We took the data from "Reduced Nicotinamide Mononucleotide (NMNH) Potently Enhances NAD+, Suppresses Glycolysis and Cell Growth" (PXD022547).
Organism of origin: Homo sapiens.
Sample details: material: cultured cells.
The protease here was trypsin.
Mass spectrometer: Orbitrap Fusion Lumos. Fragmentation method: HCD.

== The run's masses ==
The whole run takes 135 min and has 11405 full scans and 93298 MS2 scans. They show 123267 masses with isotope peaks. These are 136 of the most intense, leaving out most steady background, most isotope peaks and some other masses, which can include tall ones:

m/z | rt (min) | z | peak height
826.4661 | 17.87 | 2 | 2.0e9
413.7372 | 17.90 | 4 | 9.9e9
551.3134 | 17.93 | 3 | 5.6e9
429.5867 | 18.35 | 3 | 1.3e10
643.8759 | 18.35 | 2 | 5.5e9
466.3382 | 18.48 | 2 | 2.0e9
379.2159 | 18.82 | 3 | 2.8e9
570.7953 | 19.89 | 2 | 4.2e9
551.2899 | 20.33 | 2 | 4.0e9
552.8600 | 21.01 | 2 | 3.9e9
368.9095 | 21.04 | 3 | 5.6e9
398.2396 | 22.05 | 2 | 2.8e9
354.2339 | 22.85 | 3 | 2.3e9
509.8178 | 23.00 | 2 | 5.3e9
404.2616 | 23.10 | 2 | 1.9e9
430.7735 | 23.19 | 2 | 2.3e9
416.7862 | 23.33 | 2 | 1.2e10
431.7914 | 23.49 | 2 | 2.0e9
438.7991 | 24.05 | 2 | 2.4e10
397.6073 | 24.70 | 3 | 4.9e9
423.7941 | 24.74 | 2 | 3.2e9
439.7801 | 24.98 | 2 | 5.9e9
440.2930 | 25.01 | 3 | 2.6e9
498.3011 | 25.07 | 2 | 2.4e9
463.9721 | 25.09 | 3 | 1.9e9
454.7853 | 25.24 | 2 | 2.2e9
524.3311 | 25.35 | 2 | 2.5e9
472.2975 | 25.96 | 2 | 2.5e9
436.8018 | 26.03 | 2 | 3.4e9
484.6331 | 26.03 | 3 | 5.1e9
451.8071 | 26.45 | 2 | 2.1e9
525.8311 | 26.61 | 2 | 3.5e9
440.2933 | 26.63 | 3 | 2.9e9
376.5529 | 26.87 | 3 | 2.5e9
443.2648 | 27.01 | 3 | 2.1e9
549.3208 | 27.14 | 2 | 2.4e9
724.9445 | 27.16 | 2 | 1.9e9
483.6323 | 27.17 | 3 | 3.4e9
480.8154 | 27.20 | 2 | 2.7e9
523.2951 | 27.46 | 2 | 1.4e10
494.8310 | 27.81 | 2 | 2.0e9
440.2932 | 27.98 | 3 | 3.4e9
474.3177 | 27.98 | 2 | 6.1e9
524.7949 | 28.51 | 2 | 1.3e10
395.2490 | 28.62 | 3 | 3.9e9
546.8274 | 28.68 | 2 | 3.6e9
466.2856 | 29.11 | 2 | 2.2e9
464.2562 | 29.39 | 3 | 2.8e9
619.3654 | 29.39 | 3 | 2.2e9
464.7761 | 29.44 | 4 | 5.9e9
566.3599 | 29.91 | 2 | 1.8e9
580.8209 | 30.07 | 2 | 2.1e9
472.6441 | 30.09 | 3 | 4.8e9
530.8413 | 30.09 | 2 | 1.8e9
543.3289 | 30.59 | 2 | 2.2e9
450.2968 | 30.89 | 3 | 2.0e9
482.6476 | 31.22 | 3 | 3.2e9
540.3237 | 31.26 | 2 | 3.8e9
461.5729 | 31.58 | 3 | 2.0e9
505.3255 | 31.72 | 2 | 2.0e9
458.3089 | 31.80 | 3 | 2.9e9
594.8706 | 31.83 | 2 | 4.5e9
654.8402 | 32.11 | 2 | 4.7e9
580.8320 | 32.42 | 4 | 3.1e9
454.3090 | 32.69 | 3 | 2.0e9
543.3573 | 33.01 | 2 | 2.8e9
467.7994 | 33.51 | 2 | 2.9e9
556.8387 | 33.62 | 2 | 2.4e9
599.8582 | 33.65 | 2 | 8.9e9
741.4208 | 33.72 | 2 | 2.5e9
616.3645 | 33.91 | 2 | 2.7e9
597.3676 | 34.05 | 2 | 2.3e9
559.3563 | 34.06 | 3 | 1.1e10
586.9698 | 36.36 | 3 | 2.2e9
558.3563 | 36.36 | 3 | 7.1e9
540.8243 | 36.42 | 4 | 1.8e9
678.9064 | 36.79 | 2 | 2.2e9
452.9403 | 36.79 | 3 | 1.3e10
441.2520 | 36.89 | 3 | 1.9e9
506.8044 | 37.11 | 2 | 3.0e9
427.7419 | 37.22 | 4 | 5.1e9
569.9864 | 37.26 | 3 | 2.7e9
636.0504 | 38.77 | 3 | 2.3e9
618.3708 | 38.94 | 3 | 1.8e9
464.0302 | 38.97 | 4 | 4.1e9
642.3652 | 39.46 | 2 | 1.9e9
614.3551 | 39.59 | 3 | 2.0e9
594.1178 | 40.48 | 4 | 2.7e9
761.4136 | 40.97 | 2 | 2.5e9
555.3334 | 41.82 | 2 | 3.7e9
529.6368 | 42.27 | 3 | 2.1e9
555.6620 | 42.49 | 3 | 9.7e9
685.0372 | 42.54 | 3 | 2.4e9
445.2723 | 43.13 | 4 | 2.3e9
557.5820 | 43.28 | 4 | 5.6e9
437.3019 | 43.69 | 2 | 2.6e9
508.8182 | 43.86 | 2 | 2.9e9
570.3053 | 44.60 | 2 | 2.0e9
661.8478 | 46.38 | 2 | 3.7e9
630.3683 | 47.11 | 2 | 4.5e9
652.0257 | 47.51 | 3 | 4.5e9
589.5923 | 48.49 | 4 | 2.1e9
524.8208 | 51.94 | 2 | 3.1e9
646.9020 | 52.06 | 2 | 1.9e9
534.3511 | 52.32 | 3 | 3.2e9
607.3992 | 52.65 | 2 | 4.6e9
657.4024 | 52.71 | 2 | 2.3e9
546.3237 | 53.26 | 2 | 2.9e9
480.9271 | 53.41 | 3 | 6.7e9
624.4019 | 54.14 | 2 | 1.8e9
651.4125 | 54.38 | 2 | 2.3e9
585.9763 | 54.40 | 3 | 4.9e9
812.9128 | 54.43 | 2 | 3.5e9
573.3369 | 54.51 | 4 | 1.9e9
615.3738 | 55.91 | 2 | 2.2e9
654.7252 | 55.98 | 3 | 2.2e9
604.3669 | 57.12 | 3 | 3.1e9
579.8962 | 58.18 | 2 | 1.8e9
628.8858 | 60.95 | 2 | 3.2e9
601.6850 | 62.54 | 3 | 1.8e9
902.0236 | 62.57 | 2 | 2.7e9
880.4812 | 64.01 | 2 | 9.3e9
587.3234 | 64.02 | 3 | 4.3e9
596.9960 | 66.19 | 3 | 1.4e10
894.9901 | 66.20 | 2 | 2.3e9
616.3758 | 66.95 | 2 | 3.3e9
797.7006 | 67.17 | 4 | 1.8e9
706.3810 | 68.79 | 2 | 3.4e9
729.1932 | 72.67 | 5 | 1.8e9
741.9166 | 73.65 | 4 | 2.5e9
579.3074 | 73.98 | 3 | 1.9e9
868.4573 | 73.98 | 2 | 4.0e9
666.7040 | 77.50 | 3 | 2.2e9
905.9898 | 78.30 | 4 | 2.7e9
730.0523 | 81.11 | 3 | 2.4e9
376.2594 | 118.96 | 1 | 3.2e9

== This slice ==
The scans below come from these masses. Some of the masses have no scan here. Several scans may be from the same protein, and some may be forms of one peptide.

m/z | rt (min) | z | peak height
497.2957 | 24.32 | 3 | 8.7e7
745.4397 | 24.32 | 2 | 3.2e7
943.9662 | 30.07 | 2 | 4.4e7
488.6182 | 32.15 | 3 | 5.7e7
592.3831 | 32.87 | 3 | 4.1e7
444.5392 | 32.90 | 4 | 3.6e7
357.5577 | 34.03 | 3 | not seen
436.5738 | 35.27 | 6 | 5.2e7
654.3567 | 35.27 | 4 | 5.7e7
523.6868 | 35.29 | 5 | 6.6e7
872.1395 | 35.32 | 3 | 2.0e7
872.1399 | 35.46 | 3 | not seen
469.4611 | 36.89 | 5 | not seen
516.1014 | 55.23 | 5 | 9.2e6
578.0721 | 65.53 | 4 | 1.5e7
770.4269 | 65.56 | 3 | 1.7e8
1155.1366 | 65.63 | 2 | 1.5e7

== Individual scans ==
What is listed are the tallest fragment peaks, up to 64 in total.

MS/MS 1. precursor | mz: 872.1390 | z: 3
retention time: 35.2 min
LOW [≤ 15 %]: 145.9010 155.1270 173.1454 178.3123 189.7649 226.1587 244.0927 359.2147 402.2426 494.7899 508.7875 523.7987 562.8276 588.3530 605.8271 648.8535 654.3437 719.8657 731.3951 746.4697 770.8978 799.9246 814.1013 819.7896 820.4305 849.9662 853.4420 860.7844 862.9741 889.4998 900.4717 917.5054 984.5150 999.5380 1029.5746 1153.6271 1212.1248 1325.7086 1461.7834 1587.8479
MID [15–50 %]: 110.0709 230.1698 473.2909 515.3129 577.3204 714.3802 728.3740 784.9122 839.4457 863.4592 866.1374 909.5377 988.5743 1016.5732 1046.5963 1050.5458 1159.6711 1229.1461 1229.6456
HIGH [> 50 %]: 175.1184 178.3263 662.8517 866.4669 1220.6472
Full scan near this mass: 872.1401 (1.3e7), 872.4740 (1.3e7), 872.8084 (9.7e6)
What it could be:
  (tmt)-ERPAYAVHGNMLHYVK(tmt)DR | confident, 99%
Assigned peaks: {"110.0709": "imm. H", "175.1184": "y1", "230.1698": "cleaved tag", "359.2147": "b1", "473.2909": "int. K(tmt)D", "508.7875": "b7^2+", "515.3129": "b2", "523.7987": "y6^2+", "577.3204": "b8^2+", "605.8271": "b9^2+", "654.3437": "b10-NH3^2+", "662.8517": "b10^2+", "719.8657": "b11-NH3^2+", "728.3740": "b11^2+", "731.3951": "y10^2+", "746.4697": "y4", "784.9122": "b12^2+", "799.9246": "y11^2+", "853.4420": "b13^2+", "866.1374": "p-H2O^3+", "866.4669": "p-NH3^3+", "900.4717": "b6-NH3", "909.5377": "y5", "917.5054": "b6", "984.5150": "b15^2+", "988.5743": "a7", "999.5380": "b7-NH3", "1016.5732": "b7", "1029.5746": "y6-NH3", "1046.5963": "y6", "1050.5458": "y16^2+", "1153.6271": "b8", "1159.6711": "y7", "1212.1248": "b17-NH3^2+", "1220.6472": "b17^2+", "1461.7834": "y10"}

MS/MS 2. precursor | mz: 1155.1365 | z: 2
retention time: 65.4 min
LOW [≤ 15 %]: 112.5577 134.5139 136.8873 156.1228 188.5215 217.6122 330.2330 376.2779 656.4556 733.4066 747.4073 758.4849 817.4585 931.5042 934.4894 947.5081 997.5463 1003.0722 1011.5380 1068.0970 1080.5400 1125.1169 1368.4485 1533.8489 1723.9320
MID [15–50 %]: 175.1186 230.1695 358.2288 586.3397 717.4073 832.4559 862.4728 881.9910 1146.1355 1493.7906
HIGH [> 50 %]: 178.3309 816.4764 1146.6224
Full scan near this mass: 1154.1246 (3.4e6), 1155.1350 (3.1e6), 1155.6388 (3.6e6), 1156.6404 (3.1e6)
What it could be:
  (tmt)-QLDFNSSK(tmt)DVAVMQLR | confident, 99%
Assigned peaks: {"175.1186": "y1", "230.1695": "cleaved tag", "330.2330": "a1", "358.2288": "b1", "586.3397": "b3", "717.4073": "y6", "733.4066": "b4", "747.4073": "b9^2+", "816.4764": "y7", "832.4559": "b11^2+", "862.4728": "y13^2+", "881.9910": "b12^2+", "931.5042": "y8", "934.4894": "b6", "947.5081": "b13^2+", "1011.5380": "b14^2+", "1146.1355": "p-H2O^2+", "1146.6224": "p-NH3^2+", "1493.7906": "b9", "1723.9320": "y13"}

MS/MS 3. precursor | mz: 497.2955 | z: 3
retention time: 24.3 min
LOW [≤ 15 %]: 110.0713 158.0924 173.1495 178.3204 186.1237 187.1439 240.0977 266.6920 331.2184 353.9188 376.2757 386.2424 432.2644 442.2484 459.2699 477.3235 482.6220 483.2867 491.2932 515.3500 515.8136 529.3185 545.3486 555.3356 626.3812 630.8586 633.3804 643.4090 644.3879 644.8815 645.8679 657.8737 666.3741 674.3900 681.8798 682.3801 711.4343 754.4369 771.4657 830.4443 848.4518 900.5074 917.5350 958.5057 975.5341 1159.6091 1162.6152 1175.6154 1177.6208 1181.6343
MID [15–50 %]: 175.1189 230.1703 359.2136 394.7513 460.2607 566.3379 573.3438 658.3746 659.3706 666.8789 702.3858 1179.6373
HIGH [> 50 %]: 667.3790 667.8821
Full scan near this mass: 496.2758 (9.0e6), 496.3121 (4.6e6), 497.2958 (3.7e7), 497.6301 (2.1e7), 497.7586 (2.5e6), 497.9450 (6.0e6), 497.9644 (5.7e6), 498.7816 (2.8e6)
What it could be:
  (tmt)-ETLEQQK(tmt)R | confident, 99%
Assigned peaks: {"158.0924": "y1-NH3", "175.1189": "y1", "230.1703": "cleaved tag", "266.6920": "y2^2+", "331.2184": "a1", "359.2136": "b1", "394.7513": "y4^2+", "432.2644": "a2", "442.2484": "b2-H2O", "459.2699": "y5^2+", "460.2607": "b2", "491.2932": "p-H2O^3+", "515.3500": "y2-NH3", "515.8136": "y6^2+", "545.3486": "a3", "555.3356": "b3-H2O", "566.3379": "y7^2+", "573.3438": "b3", "643.4090": "y3-NH3", "674.3900": "a4", "702.3858": "b4", "771.4657": "y4-NH3", "830.4443": "b5", "900.5074": "y5-NH3", "917.5350": "y5", "958.5057": "b6"}

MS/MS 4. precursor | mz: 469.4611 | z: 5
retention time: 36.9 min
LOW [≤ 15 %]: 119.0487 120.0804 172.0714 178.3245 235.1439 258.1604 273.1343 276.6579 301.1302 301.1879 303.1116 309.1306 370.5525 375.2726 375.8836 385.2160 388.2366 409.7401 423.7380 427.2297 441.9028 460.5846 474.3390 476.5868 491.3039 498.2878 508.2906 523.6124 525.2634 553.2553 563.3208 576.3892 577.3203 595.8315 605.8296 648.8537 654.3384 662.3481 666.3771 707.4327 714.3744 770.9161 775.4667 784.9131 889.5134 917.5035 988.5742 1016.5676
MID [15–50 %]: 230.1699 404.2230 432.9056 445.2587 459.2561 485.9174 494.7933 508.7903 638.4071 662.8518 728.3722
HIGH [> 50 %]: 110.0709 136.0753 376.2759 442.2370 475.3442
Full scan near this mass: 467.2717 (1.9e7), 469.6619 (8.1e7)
Compared with scan 1, this peptide measures about 271.13 Da lighter. Recurring here: scan 1's b6, b7, b7^2+, b8^2+, b9^2+, b10^2+, b11^2+ and b12^2+. Moved by the same mass, divided by the ion's charge: scan 1's y4 to 475.3442 (y2 here), y5 to 638.4071 (y3 here), y6 to 775.4667 (y4 here), y6^2+ to 388.2366 (y4^2+ here), y10^2+ to 595.8315 (y8^2+ here).
What it could be:
  (tmt)-ERPAYAVHGNMLHYVK(tmt) | confident, 99%
Assigned peaks: {"110.0709": "imm. H", "136.0753": "imm. Y", "172.0714": "int. GN", "230.1699": "cleaved tag", "258.1604": "b2^2+", "273.1343": "int. HY-CO", "301.1302": "int. HY", "303.1116": "int. GNM", "309.1306": "int. HGN", "376.2759": "y1", "385.2160": "b8^3+", "388.2366": "y4^2+", "404.2230": "b9^3+", "423.7380": "b5^2+", "442.2370": "b10^3+", "459.2561": "b6^2+", "475.3442": "y2", "485.9174": "b11^3+", "498.2878": "b2-NH3", "508.7903": "b7^2+", "523.6124": "b12^3+", "577.3203": "b8^2+", "595.8315": "y8^2+", "605.8296": "b9^2+", "638.4071": "y3", "654.3384": "b10-NH3^2+", "662.8518": "b10^2+", "666.3771": "b4-NH3", "728.3722": "b11^2+", "775.4667": "y4", "784.9131": "b12^2+", "889.5134": "a6", "917.5035": "b6", "988.5742": "a7", "1016.5676": "b7"}

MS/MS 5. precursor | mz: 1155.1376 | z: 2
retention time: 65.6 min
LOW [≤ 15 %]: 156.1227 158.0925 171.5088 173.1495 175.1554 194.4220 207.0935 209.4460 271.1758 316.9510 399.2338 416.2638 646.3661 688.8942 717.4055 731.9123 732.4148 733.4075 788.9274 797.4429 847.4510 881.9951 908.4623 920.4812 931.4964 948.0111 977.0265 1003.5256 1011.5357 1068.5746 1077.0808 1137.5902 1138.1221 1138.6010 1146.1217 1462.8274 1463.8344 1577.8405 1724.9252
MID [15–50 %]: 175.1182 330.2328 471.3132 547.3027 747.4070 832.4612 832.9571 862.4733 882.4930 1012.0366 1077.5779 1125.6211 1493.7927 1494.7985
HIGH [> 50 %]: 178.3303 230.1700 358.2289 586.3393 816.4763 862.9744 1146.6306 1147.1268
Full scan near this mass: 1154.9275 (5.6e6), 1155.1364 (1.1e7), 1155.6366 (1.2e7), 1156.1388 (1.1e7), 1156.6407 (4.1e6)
The same precursor as scan 2 and at about the same time. The peaks in common include scan 2's b11^2+, b12^2+, b14^2+, y1, y6, y7, y8 and y13^2+.
What it could be:
  (tmt)-QLDFNSSK(tmt)DVAVMQLR | confident, 99%
Assigned peaks: {"158.0925": "y1-NH3", "175.1182": "y1", "230.1700": "cleaved tag", "271.1758": "y2-NH3", "330.2328": "a1", "358.2289": "b1", "399.2338": "y3-NH3", "416.2638": "y3", "471.3132": "b2", "547.3027": "y4", "586.3393": "b3", "646.3661": "y5", "717.4055": "y6", "731.9123": "y11^2+", "732.4148": "y11^2+ iso1", "733.4075": "b4", "747.4070": "b9^2+", "788.9274": "y12^2+", "816.4763": "y7", "832.4612": "b11^2+", "832.9571": "b11^2+ iso1", "847.4510": "b5", "862.4733": "y13^2+", "862.9744": "y13^2+ iso1", "881.9951": "b12^2+", "931.4964": "y8", "1011.5357": "b14^2+", "1146.1217": "p-H2O^2+", "1146.6306": "p-NH3^2+", "1147.1268": "p-NH3^2+ iso1", "1462.8274": "y11", "1463.8344": "y11 iso1", "1493.7927": "b9", "1494.7985": "b9 iso1"}

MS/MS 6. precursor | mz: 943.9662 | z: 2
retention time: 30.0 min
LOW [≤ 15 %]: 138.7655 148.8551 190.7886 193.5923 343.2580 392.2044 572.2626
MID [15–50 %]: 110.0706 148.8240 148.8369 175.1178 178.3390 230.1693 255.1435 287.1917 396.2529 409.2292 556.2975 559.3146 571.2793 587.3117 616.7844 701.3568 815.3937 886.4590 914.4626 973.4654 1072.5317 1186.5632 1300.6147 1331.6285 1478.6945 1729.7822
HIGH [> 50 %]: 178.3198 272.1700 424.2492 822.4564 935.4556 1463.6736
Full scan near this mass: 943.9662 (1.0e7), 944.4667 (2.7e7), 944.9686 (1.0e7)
What it could be:
  (tmt)-GHYNNVSC(cam)AVFHPR | confident, 99%
Assigned peaks: {"110.0706": "imm. H", "175.1178": "y1", "230.1693": "cleaved tag", "255.1435": "y2-NH3", "272.1700": "y2", "287.1917": "b1", "392.2044": "y3-NH3", "396.2529": "a2", "409.2292": "y3", "424.2492": "b2", "556.2975": "y4", "559.3146": "a3", "572.2626": "b8-H2O^2+", "587.3117": "b3", "616.7844": "b9^2+", "701.3568": "b4", "815.3937": "b5", "914.4626": "b6", "935.4556": "p-NH3^2+", "973.4654": "y8", "1072.5317": "y9", "1186.5632": "y10", "1300.6147": "y11", "1331.6285": "b10", "1463.6736": "y12", "1478.6945": "b11"}

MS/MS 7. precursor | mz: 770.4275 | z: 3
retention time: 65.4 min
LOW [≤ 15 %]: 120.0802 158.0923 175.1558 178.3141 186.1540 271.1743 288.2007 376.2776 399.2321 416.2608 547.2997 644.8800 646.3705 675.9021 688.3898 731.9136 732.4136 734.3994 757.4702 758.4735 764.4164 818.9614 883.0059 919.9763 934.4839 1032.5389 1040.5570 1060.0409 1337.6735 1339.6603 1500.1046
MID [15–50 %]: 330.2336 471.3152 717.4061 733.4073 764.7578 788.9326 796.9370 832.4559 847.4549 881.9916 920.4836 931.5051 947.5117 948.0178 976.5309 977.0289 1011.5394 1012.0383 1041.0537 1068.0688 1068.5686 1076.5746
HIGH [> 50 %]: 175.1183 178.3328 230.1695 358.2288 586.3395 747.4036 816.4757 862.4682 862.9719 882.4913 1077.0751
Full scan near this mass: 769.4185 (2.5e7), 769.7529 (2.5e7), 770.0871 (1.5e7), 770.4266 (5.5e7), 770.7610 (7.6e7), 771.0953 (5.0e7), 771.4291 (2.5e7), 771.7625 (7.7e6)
The same neutral mass as scan 5, at another charge and at about the same time. The peaks in common include that scan's y4, y5, y6, y7, y8, y11^2+, y12^2+ and y13^2+.
What it could be:
  (tmt)-QLDFNSSK(tmt)DVAVMQLR | confident, 99%
Assigned peaks: {"120.0802": "imm. F", "158.0923": "y1-NH3", "175.1183": "y1", "230.1695": "cleaved tag", "271.1743": "y2-NH3", "288.2007": "y2", "330.2336": "a1", "358.2288": "b1", "399.2321": "y3-NH3", "416.2608": "y3", "471.3152": "b2", "547.2997": "y4", "586.3395": "b3", "644.8800": "y9^2+", "646.3705": "y5", "688.3898": "y10^2+", "717.4061": "y6", "731.9136": "y11^2+", "733.4073": "b4", "747.4036": "b9^2+", "764.4164": "p-H2O^3+", "764.7578": "p-NH3^3+", "788.9326": "y12^2+", "796.9370": "b10^2+", "816.4757": "y7", "832.4559": "b11^2+", "847.4549": "b5", "862.4682": "y13^2+", "862.9719": "y13^2+ iso1", "881.9916": "b12^2+", "882.4913": "b12^2+ iso1", "919.9763": "y14^2+", "931.5051": "y8", "934.4839": "b6", "947.5117": "b13^2+", "948.0178": "b13^2+ iso1", "976.5309": "y15^2+", "977.0289": "y15^2+ iso1", "1011.5394": "b14^2+", "1012.0383": "b14^2+ iso1", "1068.0688": "b15^2+", "1068.5686": "b15^2+ iso1"}

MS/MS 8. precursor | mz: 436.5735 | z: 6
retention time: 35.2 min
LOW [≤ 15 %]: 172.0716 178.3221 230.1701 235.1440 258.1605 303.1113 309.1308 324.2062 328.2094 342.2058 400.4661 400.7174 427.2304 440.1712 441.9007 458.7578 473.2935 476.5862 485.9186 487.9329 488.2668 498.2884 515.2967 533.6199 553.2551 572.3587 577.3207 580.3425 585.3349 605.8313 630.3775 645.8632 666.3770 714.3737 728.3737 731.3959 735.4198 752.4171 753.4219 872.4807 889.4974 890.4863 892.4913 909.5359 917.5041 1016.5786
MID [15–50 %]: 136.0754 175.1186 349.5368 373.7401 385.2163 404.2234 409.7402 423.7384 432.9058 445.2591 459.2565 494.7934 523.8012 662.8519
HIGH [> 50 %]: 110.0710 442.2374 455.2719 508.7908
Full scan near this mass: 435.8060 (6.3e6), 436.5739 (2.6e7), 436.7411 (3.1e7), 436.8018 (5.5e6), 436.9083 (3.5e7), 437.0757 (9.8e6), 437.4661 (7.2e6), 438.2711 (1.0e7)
The same neutral mass as scan 1, in a different charge state and at about the same time. The peaks in common include scan 1's b8^2+, b9^2+, b10^2+, b11^2+, y1, y5, y6^2+ and y10^2+.
What it could be:
  (tmt)-ERPAYAVHGNMLHYVK(tmt)DR | confident, 99%
Assigned peaks: {"110.0710": "imm. H", "136.0754": "imm. Y", "172.0716": "int. GN", "175.1186": "y1", "230.1701": "cleaved tag", "258.1605": "b2^2+", "303.1113": "int. GNM", "309.1308": "int. HGN", "324.2062": "y3^2+", "342.2058": "b4^2+", "349.5368": "y6^3+", "373.7401": "y4^2+", "385.2163": "b8^3+", "404.2234": "b9^3+", "423.7384": "b5^2+", "440.1712": "int. HGNM", "442.2374": "b10^3+", "455.2719": "y5^2+", "459.2565": "b6^2+", "473.2935": "int. K(tmt)D", "485.9186": "b11^3+", "487.9329": "y10^3+", "488.2668": "y10^3+ iso1", "498.2884": "b2-NH3", "508.7908": "b7^2+", "523.8012": "y6^2+", "533.6199": "y11^3+", "572.3587": "int. VK(tmt)D", "577.3207": "b8^2+", "580.3425": "y7^2+", "605.8313": "b9^2+", "630.3775": "y3-NH3", "645.8632": "y8^2+", "662.8519": "b10^2+", "666.3770": "b4-NH3", "728.3737": "b11^2+", "731.3959": "y10^2+", "735.4198": "int. YVK(tmt)D", "909.5359": "y5", "917.5041": "b6", "1016.5786": "b7"}

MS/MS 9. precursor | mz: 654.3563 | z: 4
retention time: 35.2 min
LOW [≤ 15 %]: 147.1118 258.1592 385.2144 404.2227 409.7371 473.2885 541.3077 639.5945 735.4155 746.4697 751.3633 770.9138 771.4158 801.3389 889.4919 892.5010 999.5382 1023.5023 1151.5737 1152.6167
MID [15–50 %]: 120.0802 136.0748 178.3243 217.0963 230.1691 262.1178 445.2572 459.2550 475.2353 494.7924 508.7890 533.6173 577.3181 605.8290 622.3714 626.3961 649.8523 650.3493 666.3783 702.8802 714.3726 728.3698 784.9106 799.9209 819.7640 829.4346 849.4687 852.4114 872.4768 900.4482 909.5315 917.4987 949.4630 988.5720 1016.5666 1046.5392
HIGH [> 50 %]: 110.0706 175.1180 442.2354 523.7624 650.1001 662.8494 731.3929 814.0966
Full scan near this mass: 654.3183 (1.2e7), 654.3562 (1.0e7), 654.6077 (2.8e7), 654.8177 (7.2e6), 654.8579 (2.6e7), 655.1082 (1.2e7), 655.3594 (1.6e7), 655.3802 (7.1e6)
Same neutral mass as scan 1, in a different charge state and at about the same time. The peaks in common include scan 1's b10^2+, b11^2+, b12^2+, y1, y4, y5, y10^2+ and y11^2+.
What it could be:
  (tmt)-ERPAYAVHGNMLHYVK(tmt)DR | confident, 99%
Assigned peaks: {"110.0706": "imm. H", "136.0748": "imm. Y", "175.1180": "y1", "230.1691": "cleaved tag", "258.1592": "b2^2+", "385.2144": "b8^3+", "404.2227": "b9^3+", "442.2354": "b10^3+", "459.2550": "b6^2+", "473.2885": "int. K(tmt)D", "508.7890": "b7^2+", "533.6173": "y11^3+", "577.3181": "b8^2+", "605.8290": "b9^2+", "649.8523": "p-H2O^4+", "650.1001": "p-NH3^4+", "650.3493": "p-NH3^4+ iso1", "662.8494": "b10^2+", "666.3783": "b4-NH3", "702.8802": "y9^2+", "728.3698": "b11^2+", "731.3929": "y10^2+", "746.4697": "y4", "784.9106": "b12^2+", "799.9209": "y11^2+", "814.0966": "b17^3+", "829.4346": "b5-NH3", "892.5010": "y5-NH3", "909.5315": "y5", "917.4987": "b6", "988.5720": "a7", "999.5382": "b7-NH3", "1016.5666": "b7"}

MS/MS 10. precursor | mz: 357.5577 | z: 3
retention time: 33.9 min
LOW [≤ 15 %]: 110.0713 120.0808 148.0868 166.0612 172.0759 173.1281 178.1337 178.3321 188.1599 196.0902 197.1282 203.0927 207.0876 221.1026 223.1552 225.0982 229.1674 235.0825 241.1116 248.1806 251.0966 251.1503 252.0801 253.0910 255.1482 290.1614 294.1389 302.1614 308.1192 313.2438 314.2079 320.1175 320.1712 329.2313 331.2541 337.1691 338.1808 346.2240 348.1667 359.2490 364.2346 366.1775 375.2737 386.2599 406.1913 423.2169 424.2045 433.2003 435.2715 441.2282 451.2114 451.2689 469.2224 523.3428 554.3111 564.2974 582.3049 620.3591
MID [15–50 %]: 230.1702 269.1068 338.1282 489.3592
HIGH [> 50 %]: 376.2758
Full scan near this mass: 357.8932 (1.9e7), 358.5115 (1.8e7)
What it could be:
  MHSLLIK(tmt) | fairly confident, 95%
Assigned peaks: {"110.0713": "imm. H", "207.0876": "int. HS-H2O", "225.0982": "int. HS", "230.1702": "cleaved tag", "241.1116": "a2", "251.0966": "b2-H2O", "269.1068": "b2", "314.2079": "int. SLL", "320.1712": "int. HSL-H2O", "338.1282": "b3-H2O", "338.1808": "int. HSL", "359.2490": "y1-NH3", "376.2758": "y1", "441.2282": "a4", "451.2114": "b4-H2O", "451.2689": "int. HSLL", "469.2224": "b4", "489.3592": "y2", "554.3111": "a5", "564.2974": "b5-H2O", "582.3049": "b5"}

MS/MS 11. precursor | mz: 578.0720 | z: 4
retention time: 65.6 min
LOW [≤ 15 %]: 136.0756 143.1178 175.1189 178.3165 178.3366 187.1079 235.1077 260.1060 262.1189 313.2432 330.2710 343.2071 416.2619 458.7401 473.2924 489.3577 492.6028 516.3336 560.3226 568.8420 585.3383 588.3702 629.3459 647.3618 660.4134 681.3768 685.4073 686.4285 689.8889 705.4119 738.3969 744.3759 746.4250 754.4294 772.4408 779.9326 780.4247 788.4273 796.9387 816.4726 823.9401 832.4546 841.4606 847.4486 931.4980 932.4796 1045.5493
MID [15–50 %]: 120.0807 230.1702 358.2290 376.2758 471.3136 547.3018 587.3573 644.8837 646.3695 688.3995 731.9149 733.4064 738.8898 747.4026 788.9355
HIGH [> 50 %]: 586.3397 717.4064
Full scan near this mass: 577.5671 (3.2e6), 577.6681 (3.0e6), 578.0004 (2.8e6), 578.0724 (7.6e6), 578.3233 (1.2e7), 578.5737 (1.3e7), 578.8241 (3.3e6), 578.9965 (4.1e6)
Same neutral mass as scan 2, in a different charge state and at about the same time. Recurring here: that scan's b3, b4, b9^2+, b11^2+, y1, y6, y7 and y8.
What it could be:
  (tmt)-QLDFNSSK(tmt)DVAVMQLR | confident, 99%
Assigned peaks: {"120.0807": "imm. F", "175.1189": "y1", "230.1702": "cleaved tag", "260.1060": "int. MQ", "262.1189": "int. FN", "358.2290": "b1", "416.2619": "y3", "471.3136": "b2", "473.2924": "int. K(tmt)D", "547.3018": "y4", "560.3226": "int. SK(tmt)D", "586.3397": "b3", "629.3459": "y5-NH3", "644.8837": "y9^2+", "646.3695": "y5", "681.3768": "b8-NH3^2+", "688.3995": "y10^2+", "689.8889": "b8^2+", "705.4119": "a4", "717.4064": "y6", "731.9149": "y11^2+", "733.4064": "b4", "738.3969": "b9-H2O^2+", "738.8898": "b9-NH3^2+", "747.4026": "b9^2+", "779.9326": "y12-H2O^2+", "780.4247": "y12-NH3^2+", "788.4273": "b10-NH3^2+", "788.9355": "y12^2+", "796.9387": "b10^2+", "816.4726": "y7", "823.9401": "b11-NH3^2+", "832.4546": "b11^2+", "847.4486": "b5", "931.4980": "y8"}

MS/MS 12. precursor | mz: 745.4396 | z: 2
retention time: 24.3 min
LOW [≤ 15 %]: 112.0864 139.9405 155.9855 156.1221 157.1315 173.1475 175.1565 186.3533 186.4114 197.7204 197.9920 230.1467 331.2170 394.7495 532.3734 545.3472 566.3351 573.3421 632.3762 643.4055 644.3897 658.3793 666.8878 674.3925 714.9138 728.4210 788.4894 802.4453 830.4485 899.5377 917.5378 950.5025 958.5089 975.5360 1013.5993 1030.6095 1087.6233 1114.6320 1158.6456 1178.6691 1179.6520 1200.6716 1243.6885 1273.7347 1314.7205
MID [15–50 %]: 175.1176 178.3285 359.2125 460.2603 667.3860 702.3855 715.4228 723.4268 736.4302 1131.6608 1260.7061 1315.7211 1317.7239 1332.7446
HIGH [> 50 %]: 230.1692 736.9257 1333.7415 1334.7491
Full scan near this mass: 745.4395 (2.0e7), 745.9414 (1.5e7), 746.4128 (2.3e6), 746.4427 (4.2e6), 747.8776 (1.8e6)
The same neutral mass as scan 3, in a different charge state and at about the same time. Recurring here: that scan's b3, b4, b5, b6, y1, y4^2+, y5 and y7^2+.
What it could be:
  (tmt)-ETLEQQK(tmt)R | confident, 99%
Assigned peaks: {"112.0864": "imm. R-NH3", "175.1176": "y1", "230.1692": "cleaved tag", "331.2170": "a1", "359.2125": "b1", "394.7495": "y4^2+", "460.2603": "b2", "532.3734": "y2", "545.3472": "a3", "566.3351": "y7^2+", "573.3421": "b3", "643.4055": "y3-NH3", "658.3793": "b7^2+", "674.3925": "a4", "702.3855": "b4", "736.4302": "p-H2O^2+", "736.9257": "p-NH3^2+", "788.4894": "y4", "802.4453": "a5", "830.4485": "b5", "899.5377": "y5-H2O", "917.5378": "y5", "958.5089": "b6", "1013.5993": "y6-NH3", "1030.6095": "y6", "1114.6320": "y7-NH3", "1131.6608": "y7"}

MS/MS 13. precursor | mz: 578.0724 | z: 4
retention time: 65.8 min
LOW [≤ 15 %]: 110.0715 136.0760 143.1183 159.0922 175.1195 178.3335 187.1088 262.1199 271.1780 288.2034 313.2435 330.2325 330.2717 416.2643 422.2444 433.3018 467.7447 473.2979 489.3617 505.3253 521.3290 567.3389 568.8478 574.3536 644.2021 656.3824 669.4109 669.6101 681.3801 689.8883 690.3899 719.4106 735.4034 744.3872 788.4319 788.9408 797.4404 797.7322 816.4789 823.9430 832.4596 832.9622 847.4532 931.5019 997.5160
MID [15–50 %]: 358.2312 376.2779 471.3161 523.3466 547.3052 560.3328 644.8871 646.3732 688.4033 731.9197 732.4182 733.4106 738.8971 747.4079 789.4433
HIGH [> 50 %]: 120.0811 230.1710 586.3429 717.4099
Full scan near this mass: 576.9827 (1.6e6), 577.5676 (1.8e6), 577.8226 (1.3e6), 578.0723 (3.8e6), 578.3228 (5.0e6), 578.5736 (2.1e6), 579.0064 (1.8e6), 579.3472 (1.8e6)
Same neutral mass as scan 5, at another charge and at about the same time. Shared peaks include scan 5's y3, y4, y5, y6, y7, y8, y11^2+ and y12^2+.
What it could be:
  (tmt)-QLDFNSSK(tmt)DVAVMQLR | confident, 99%
Assigned peaks: {"120.0811": "imm. F", "175.1195": "y1", "230.1710": "cleaved tag", "262.1199": "int. FN", "271.1780": "y2-NH3", "288.2034": "y2", "330.2325": "a1", "358.2312": "b1", "416.2643": "y3", "471.3161": "b2", "473.2979": "int. K(tmt)D", "547.3052": "y4", "586.3429": "b3", "644.8871": "y9^2+", "646.3732": "y5", "681.3801": "b8-NH3^2+", "688.4033": "y10^2+", "689.8883": "b8^2+", "690.3899": "b8^2+ iso1", "717.4099": "y6", "731.9197": "y11^2+", "732.4182": "y11^2+ iso1", "733.4106": "b4", "738.8971": "b9-NH3^2+", "747.4079": "b9^2+", "788.4319": "b10-NH3^2+", "788.9408": "y12^2+", "789.4433": "y12^2+ iso1", "816.4789": "y7", "823.9430": "b11-NH3^2+", "832.4596": "b11^2+", "832.9622": "b11^2+ iso1", "847.4532": "b5", "931.5019": "y8"}

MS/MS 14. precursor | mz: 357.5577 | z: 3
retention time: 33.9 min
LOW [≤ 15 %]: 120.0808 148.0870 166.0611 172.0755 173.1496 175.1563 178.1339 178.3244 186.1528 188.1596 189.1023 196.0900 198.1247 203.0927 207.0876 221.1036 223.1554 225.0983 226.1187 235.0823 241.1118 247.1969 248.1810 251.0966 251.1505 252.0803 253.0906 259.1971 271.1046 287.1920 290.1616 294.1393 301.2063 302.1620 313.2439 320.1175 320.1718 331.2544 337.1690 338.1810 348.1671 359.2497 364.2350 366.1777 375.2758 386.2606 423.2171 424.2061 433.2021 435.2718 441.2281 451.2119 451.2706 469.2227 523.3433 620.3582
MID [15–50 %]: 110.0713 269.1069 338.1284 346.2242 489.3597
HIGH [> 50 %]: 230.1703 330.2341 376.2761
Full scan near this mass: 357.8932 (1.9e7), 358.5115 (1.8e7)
Same precursor as scan 10 and at about the same time. Shared peaks include that scan's b2, b4, y1 and y2.
What it could be:
  MHSLLIK(tmt) | fairly confident, 95%
Assigned peaks: {"110.0713": "imm. H", "230.1703": "cleaved tag", "241.1118": "a2", "251.0966": "b2-H2O", "269.1069": "b2", "320.1718": "int. HSL-H2O", "338.1284": "b3-H2O", "338.1810": "int. HSL", "359.2497": "y1-NH3", "376.2761": "y1", "441.2281": "a4", "451.2119": "b4-H2O", "469.2227": "b4", "489.3597": "y2"}

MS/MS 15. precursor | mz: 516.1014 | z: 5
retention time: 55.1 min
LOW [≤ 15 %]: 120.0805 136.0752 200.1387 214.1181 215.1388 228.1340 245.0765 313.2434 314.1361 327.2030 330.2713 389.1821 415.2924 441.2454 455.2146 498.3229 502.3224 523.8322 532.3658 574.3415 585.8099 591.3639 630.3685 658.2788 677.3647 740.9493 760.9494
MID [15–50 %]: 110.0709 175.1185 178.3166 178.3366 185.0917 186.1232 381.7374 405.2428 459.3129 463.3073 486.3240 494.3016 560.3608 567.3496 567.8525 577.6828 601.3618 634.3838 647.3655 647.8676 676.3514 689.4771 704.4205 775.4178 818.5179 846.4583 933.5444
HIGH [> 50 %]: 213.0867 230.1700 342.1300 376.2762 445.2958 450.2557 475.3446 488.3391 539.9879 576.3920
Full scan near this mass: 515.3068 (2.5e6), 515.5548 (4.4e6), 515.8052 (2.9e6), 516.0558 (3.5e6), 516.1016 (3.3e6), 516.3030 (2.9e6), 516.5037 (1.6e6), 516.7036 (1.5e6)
What it could be:
  (tmt)-GYPEVALHFVK(tmt)DEK(tmt)TR | confident, 99%
Assigned peaks: {"110.0709": "imm. H", "120.0805": "imm. F", "136.0752": "imm. Y", "175.1185": "y1", "230.1700": "cleaved tag", "381.7374": "y4^2+", "450.2557": "b2", "494.3016": "y8^3+", "539.9879": "y9^3+", "577.6828": "y10^3+", "601.3618": "y11^3+", "634.3838": "y12^3+", "676.3514": "b4", "740.9493": "y8^2+", "775.4178": "b5", "846.4583": "b6"}

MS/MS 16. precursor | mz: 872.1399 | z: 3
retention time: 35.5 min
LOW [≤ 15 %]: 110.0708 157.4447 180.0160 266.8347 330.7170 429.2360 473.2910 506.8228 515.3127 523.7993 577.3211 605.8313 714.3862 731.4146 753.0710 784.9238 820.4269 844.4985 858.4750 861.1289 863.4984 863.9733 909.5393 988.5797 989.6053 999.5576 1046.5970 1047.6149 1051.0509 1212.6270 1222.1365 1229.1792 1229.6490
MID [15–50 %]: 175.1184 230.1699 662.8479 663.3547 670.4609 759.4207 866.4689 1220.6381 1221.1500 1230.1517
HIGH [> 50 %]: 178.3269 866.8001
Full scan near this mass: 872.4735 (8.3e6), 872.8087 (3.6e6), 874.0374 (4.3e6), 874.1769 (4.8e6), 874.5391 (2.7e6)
Same neutral mass as scan 8, at another charge and at about the same time. Recurring here: scan 8's b8^2+, b9^2+, b10^2+, y1, y5 and y6^2+.
What it could be:
  (tmt)-ERPAYAVHGNMLHYVK(tmt)DR | fairly confident, 90%
Assigned peaks: {"110.0708": "imm. H", "175.1184": "y1", "230.1699": "cleaved tag", "515.3127": "b2", "523.7993": "y6^2+", "577.3211": "b8^2+", "605.8313": "b9^2+", "662.8479": "b10^2+", "663.3547": "b10^2+ iso1", "784.9238": "b12^2+", "866.4689": "p-NH3^3+", "866.8001": "p-NH3^3+ iso1", "909.5393": "y5", "999.5576": "b7-NH3", "1046.5970": "y6", "1220.6381": "b17^2+", "1221.1500": "b17^2+ iso1"}

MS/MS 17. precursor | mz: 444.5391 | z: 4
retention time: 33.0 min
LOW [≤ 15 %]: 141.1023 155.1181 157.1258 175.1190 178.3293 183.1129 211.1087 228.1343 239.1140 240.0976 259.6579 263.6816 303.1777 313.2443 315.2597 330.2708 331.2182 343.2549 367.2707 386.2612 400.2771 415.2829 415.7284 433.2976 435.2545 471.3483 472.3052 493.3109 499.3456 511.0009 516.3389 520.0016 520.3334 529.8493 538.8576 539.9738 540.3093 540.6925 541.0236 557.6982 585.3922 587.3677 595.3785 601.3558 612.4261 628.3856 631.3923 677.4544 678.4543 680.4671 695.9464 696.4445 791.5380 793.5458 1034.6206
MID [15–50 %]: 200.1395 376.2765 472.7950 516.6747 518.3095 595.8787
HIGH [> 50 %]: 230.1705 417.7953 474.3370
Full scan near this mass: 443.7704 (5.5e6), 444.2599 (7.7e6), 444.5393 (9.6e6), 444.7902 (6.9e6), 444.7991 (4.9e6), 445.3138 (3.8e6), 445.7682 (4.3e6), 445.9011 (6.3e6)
What it could be:
  NLK(tmt)NEITK(tmt)K(tmt) | confident, 99%
Assigned peaks: {"200.1395": "a2", "211.1087": "b2-NH3", "228.1343": "b2", "230.1705": "cleaved tag", "367.2707": "y2^2+", "376.2765": "y1", "417.7953": "y3^2+", "474.3370": "y4^2+", "516.6747": "y7^3+", "529.8493": "y5-H2O^2+", "538.8576": "y5^2+", "585.3922": "b3", "587.3677": "y6-NH3^2+", "595.8787": "y6^2+"}

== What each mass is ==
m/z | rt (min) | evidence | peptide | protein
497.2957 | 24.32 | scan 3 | (tmt)-ETLEQQK(tmt)R | COPA
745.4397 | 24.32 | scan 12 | (tmt)-ETLEQQK(tmt)R | COPA
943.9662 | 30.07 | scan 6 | (tmt)-GHYNNVSC(cam)AVFHPR | COPA
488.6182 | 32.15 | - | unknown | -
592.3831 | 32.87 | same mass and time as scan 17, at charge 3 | NLK(tmt)NEITK(tmt)K(tmt) | COPA
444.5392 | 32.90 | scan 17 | NLK(tmt)NEITK(tmt)K(tmt) | COPA
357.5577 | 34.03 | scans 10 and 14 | MHSLLIK(tmt) | COPA
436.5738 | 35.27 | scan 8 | (tmt)-ERPAYAVHGNMLHYVK(tmt)DR | COPA
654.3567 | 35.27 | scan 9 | (tmt)-ERPAYAVHGNMLHYVK(tmt)DR | COPA
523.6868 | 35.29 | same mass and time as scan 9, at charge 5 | (tmt)-ERPAYAVHGNMLHYVK(tmt)DR | COPA
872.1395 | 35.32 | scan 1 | (tmt)-ERPAYAVHGNMLHYVK(tmt)DR | COPA
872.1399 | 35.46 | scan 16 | (tmt)-ERPAYAVHGNMLHYVK(tmt)DR | COPA
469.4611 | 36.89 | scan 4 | (tmt)-ERPAYAVHGNMLHYVK(tmt) | COPA
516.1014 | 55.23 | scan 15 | (tmt)-GYPEVALHFVK(tmt)DEK(tmt)TR | COPA
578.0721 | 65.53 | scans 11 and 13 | (tmt)-QLDFNSSK(tmt)DVAVMQLR | COPA
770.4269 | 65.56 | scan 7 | (tmt)-QLDFNSSK(tmt)DVAVMQLR | COPA
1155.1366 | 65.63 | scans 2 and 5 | (tmt)-QLDFNSSK(tmt)DVAVMQLR | COPA

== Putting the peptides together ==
- Scans 1, 2, 3, 4, 5, 6, 7, 8, 9, 10, 11, 12, 13, 14, 15, 16 and 17: 8 peptides of Coatomer subunit alpha (COPA, P53621). These scans cover residues 247-260, 322-339, 343-358, 432-447, 633-648 and 1076-1083 of its 1224 residues.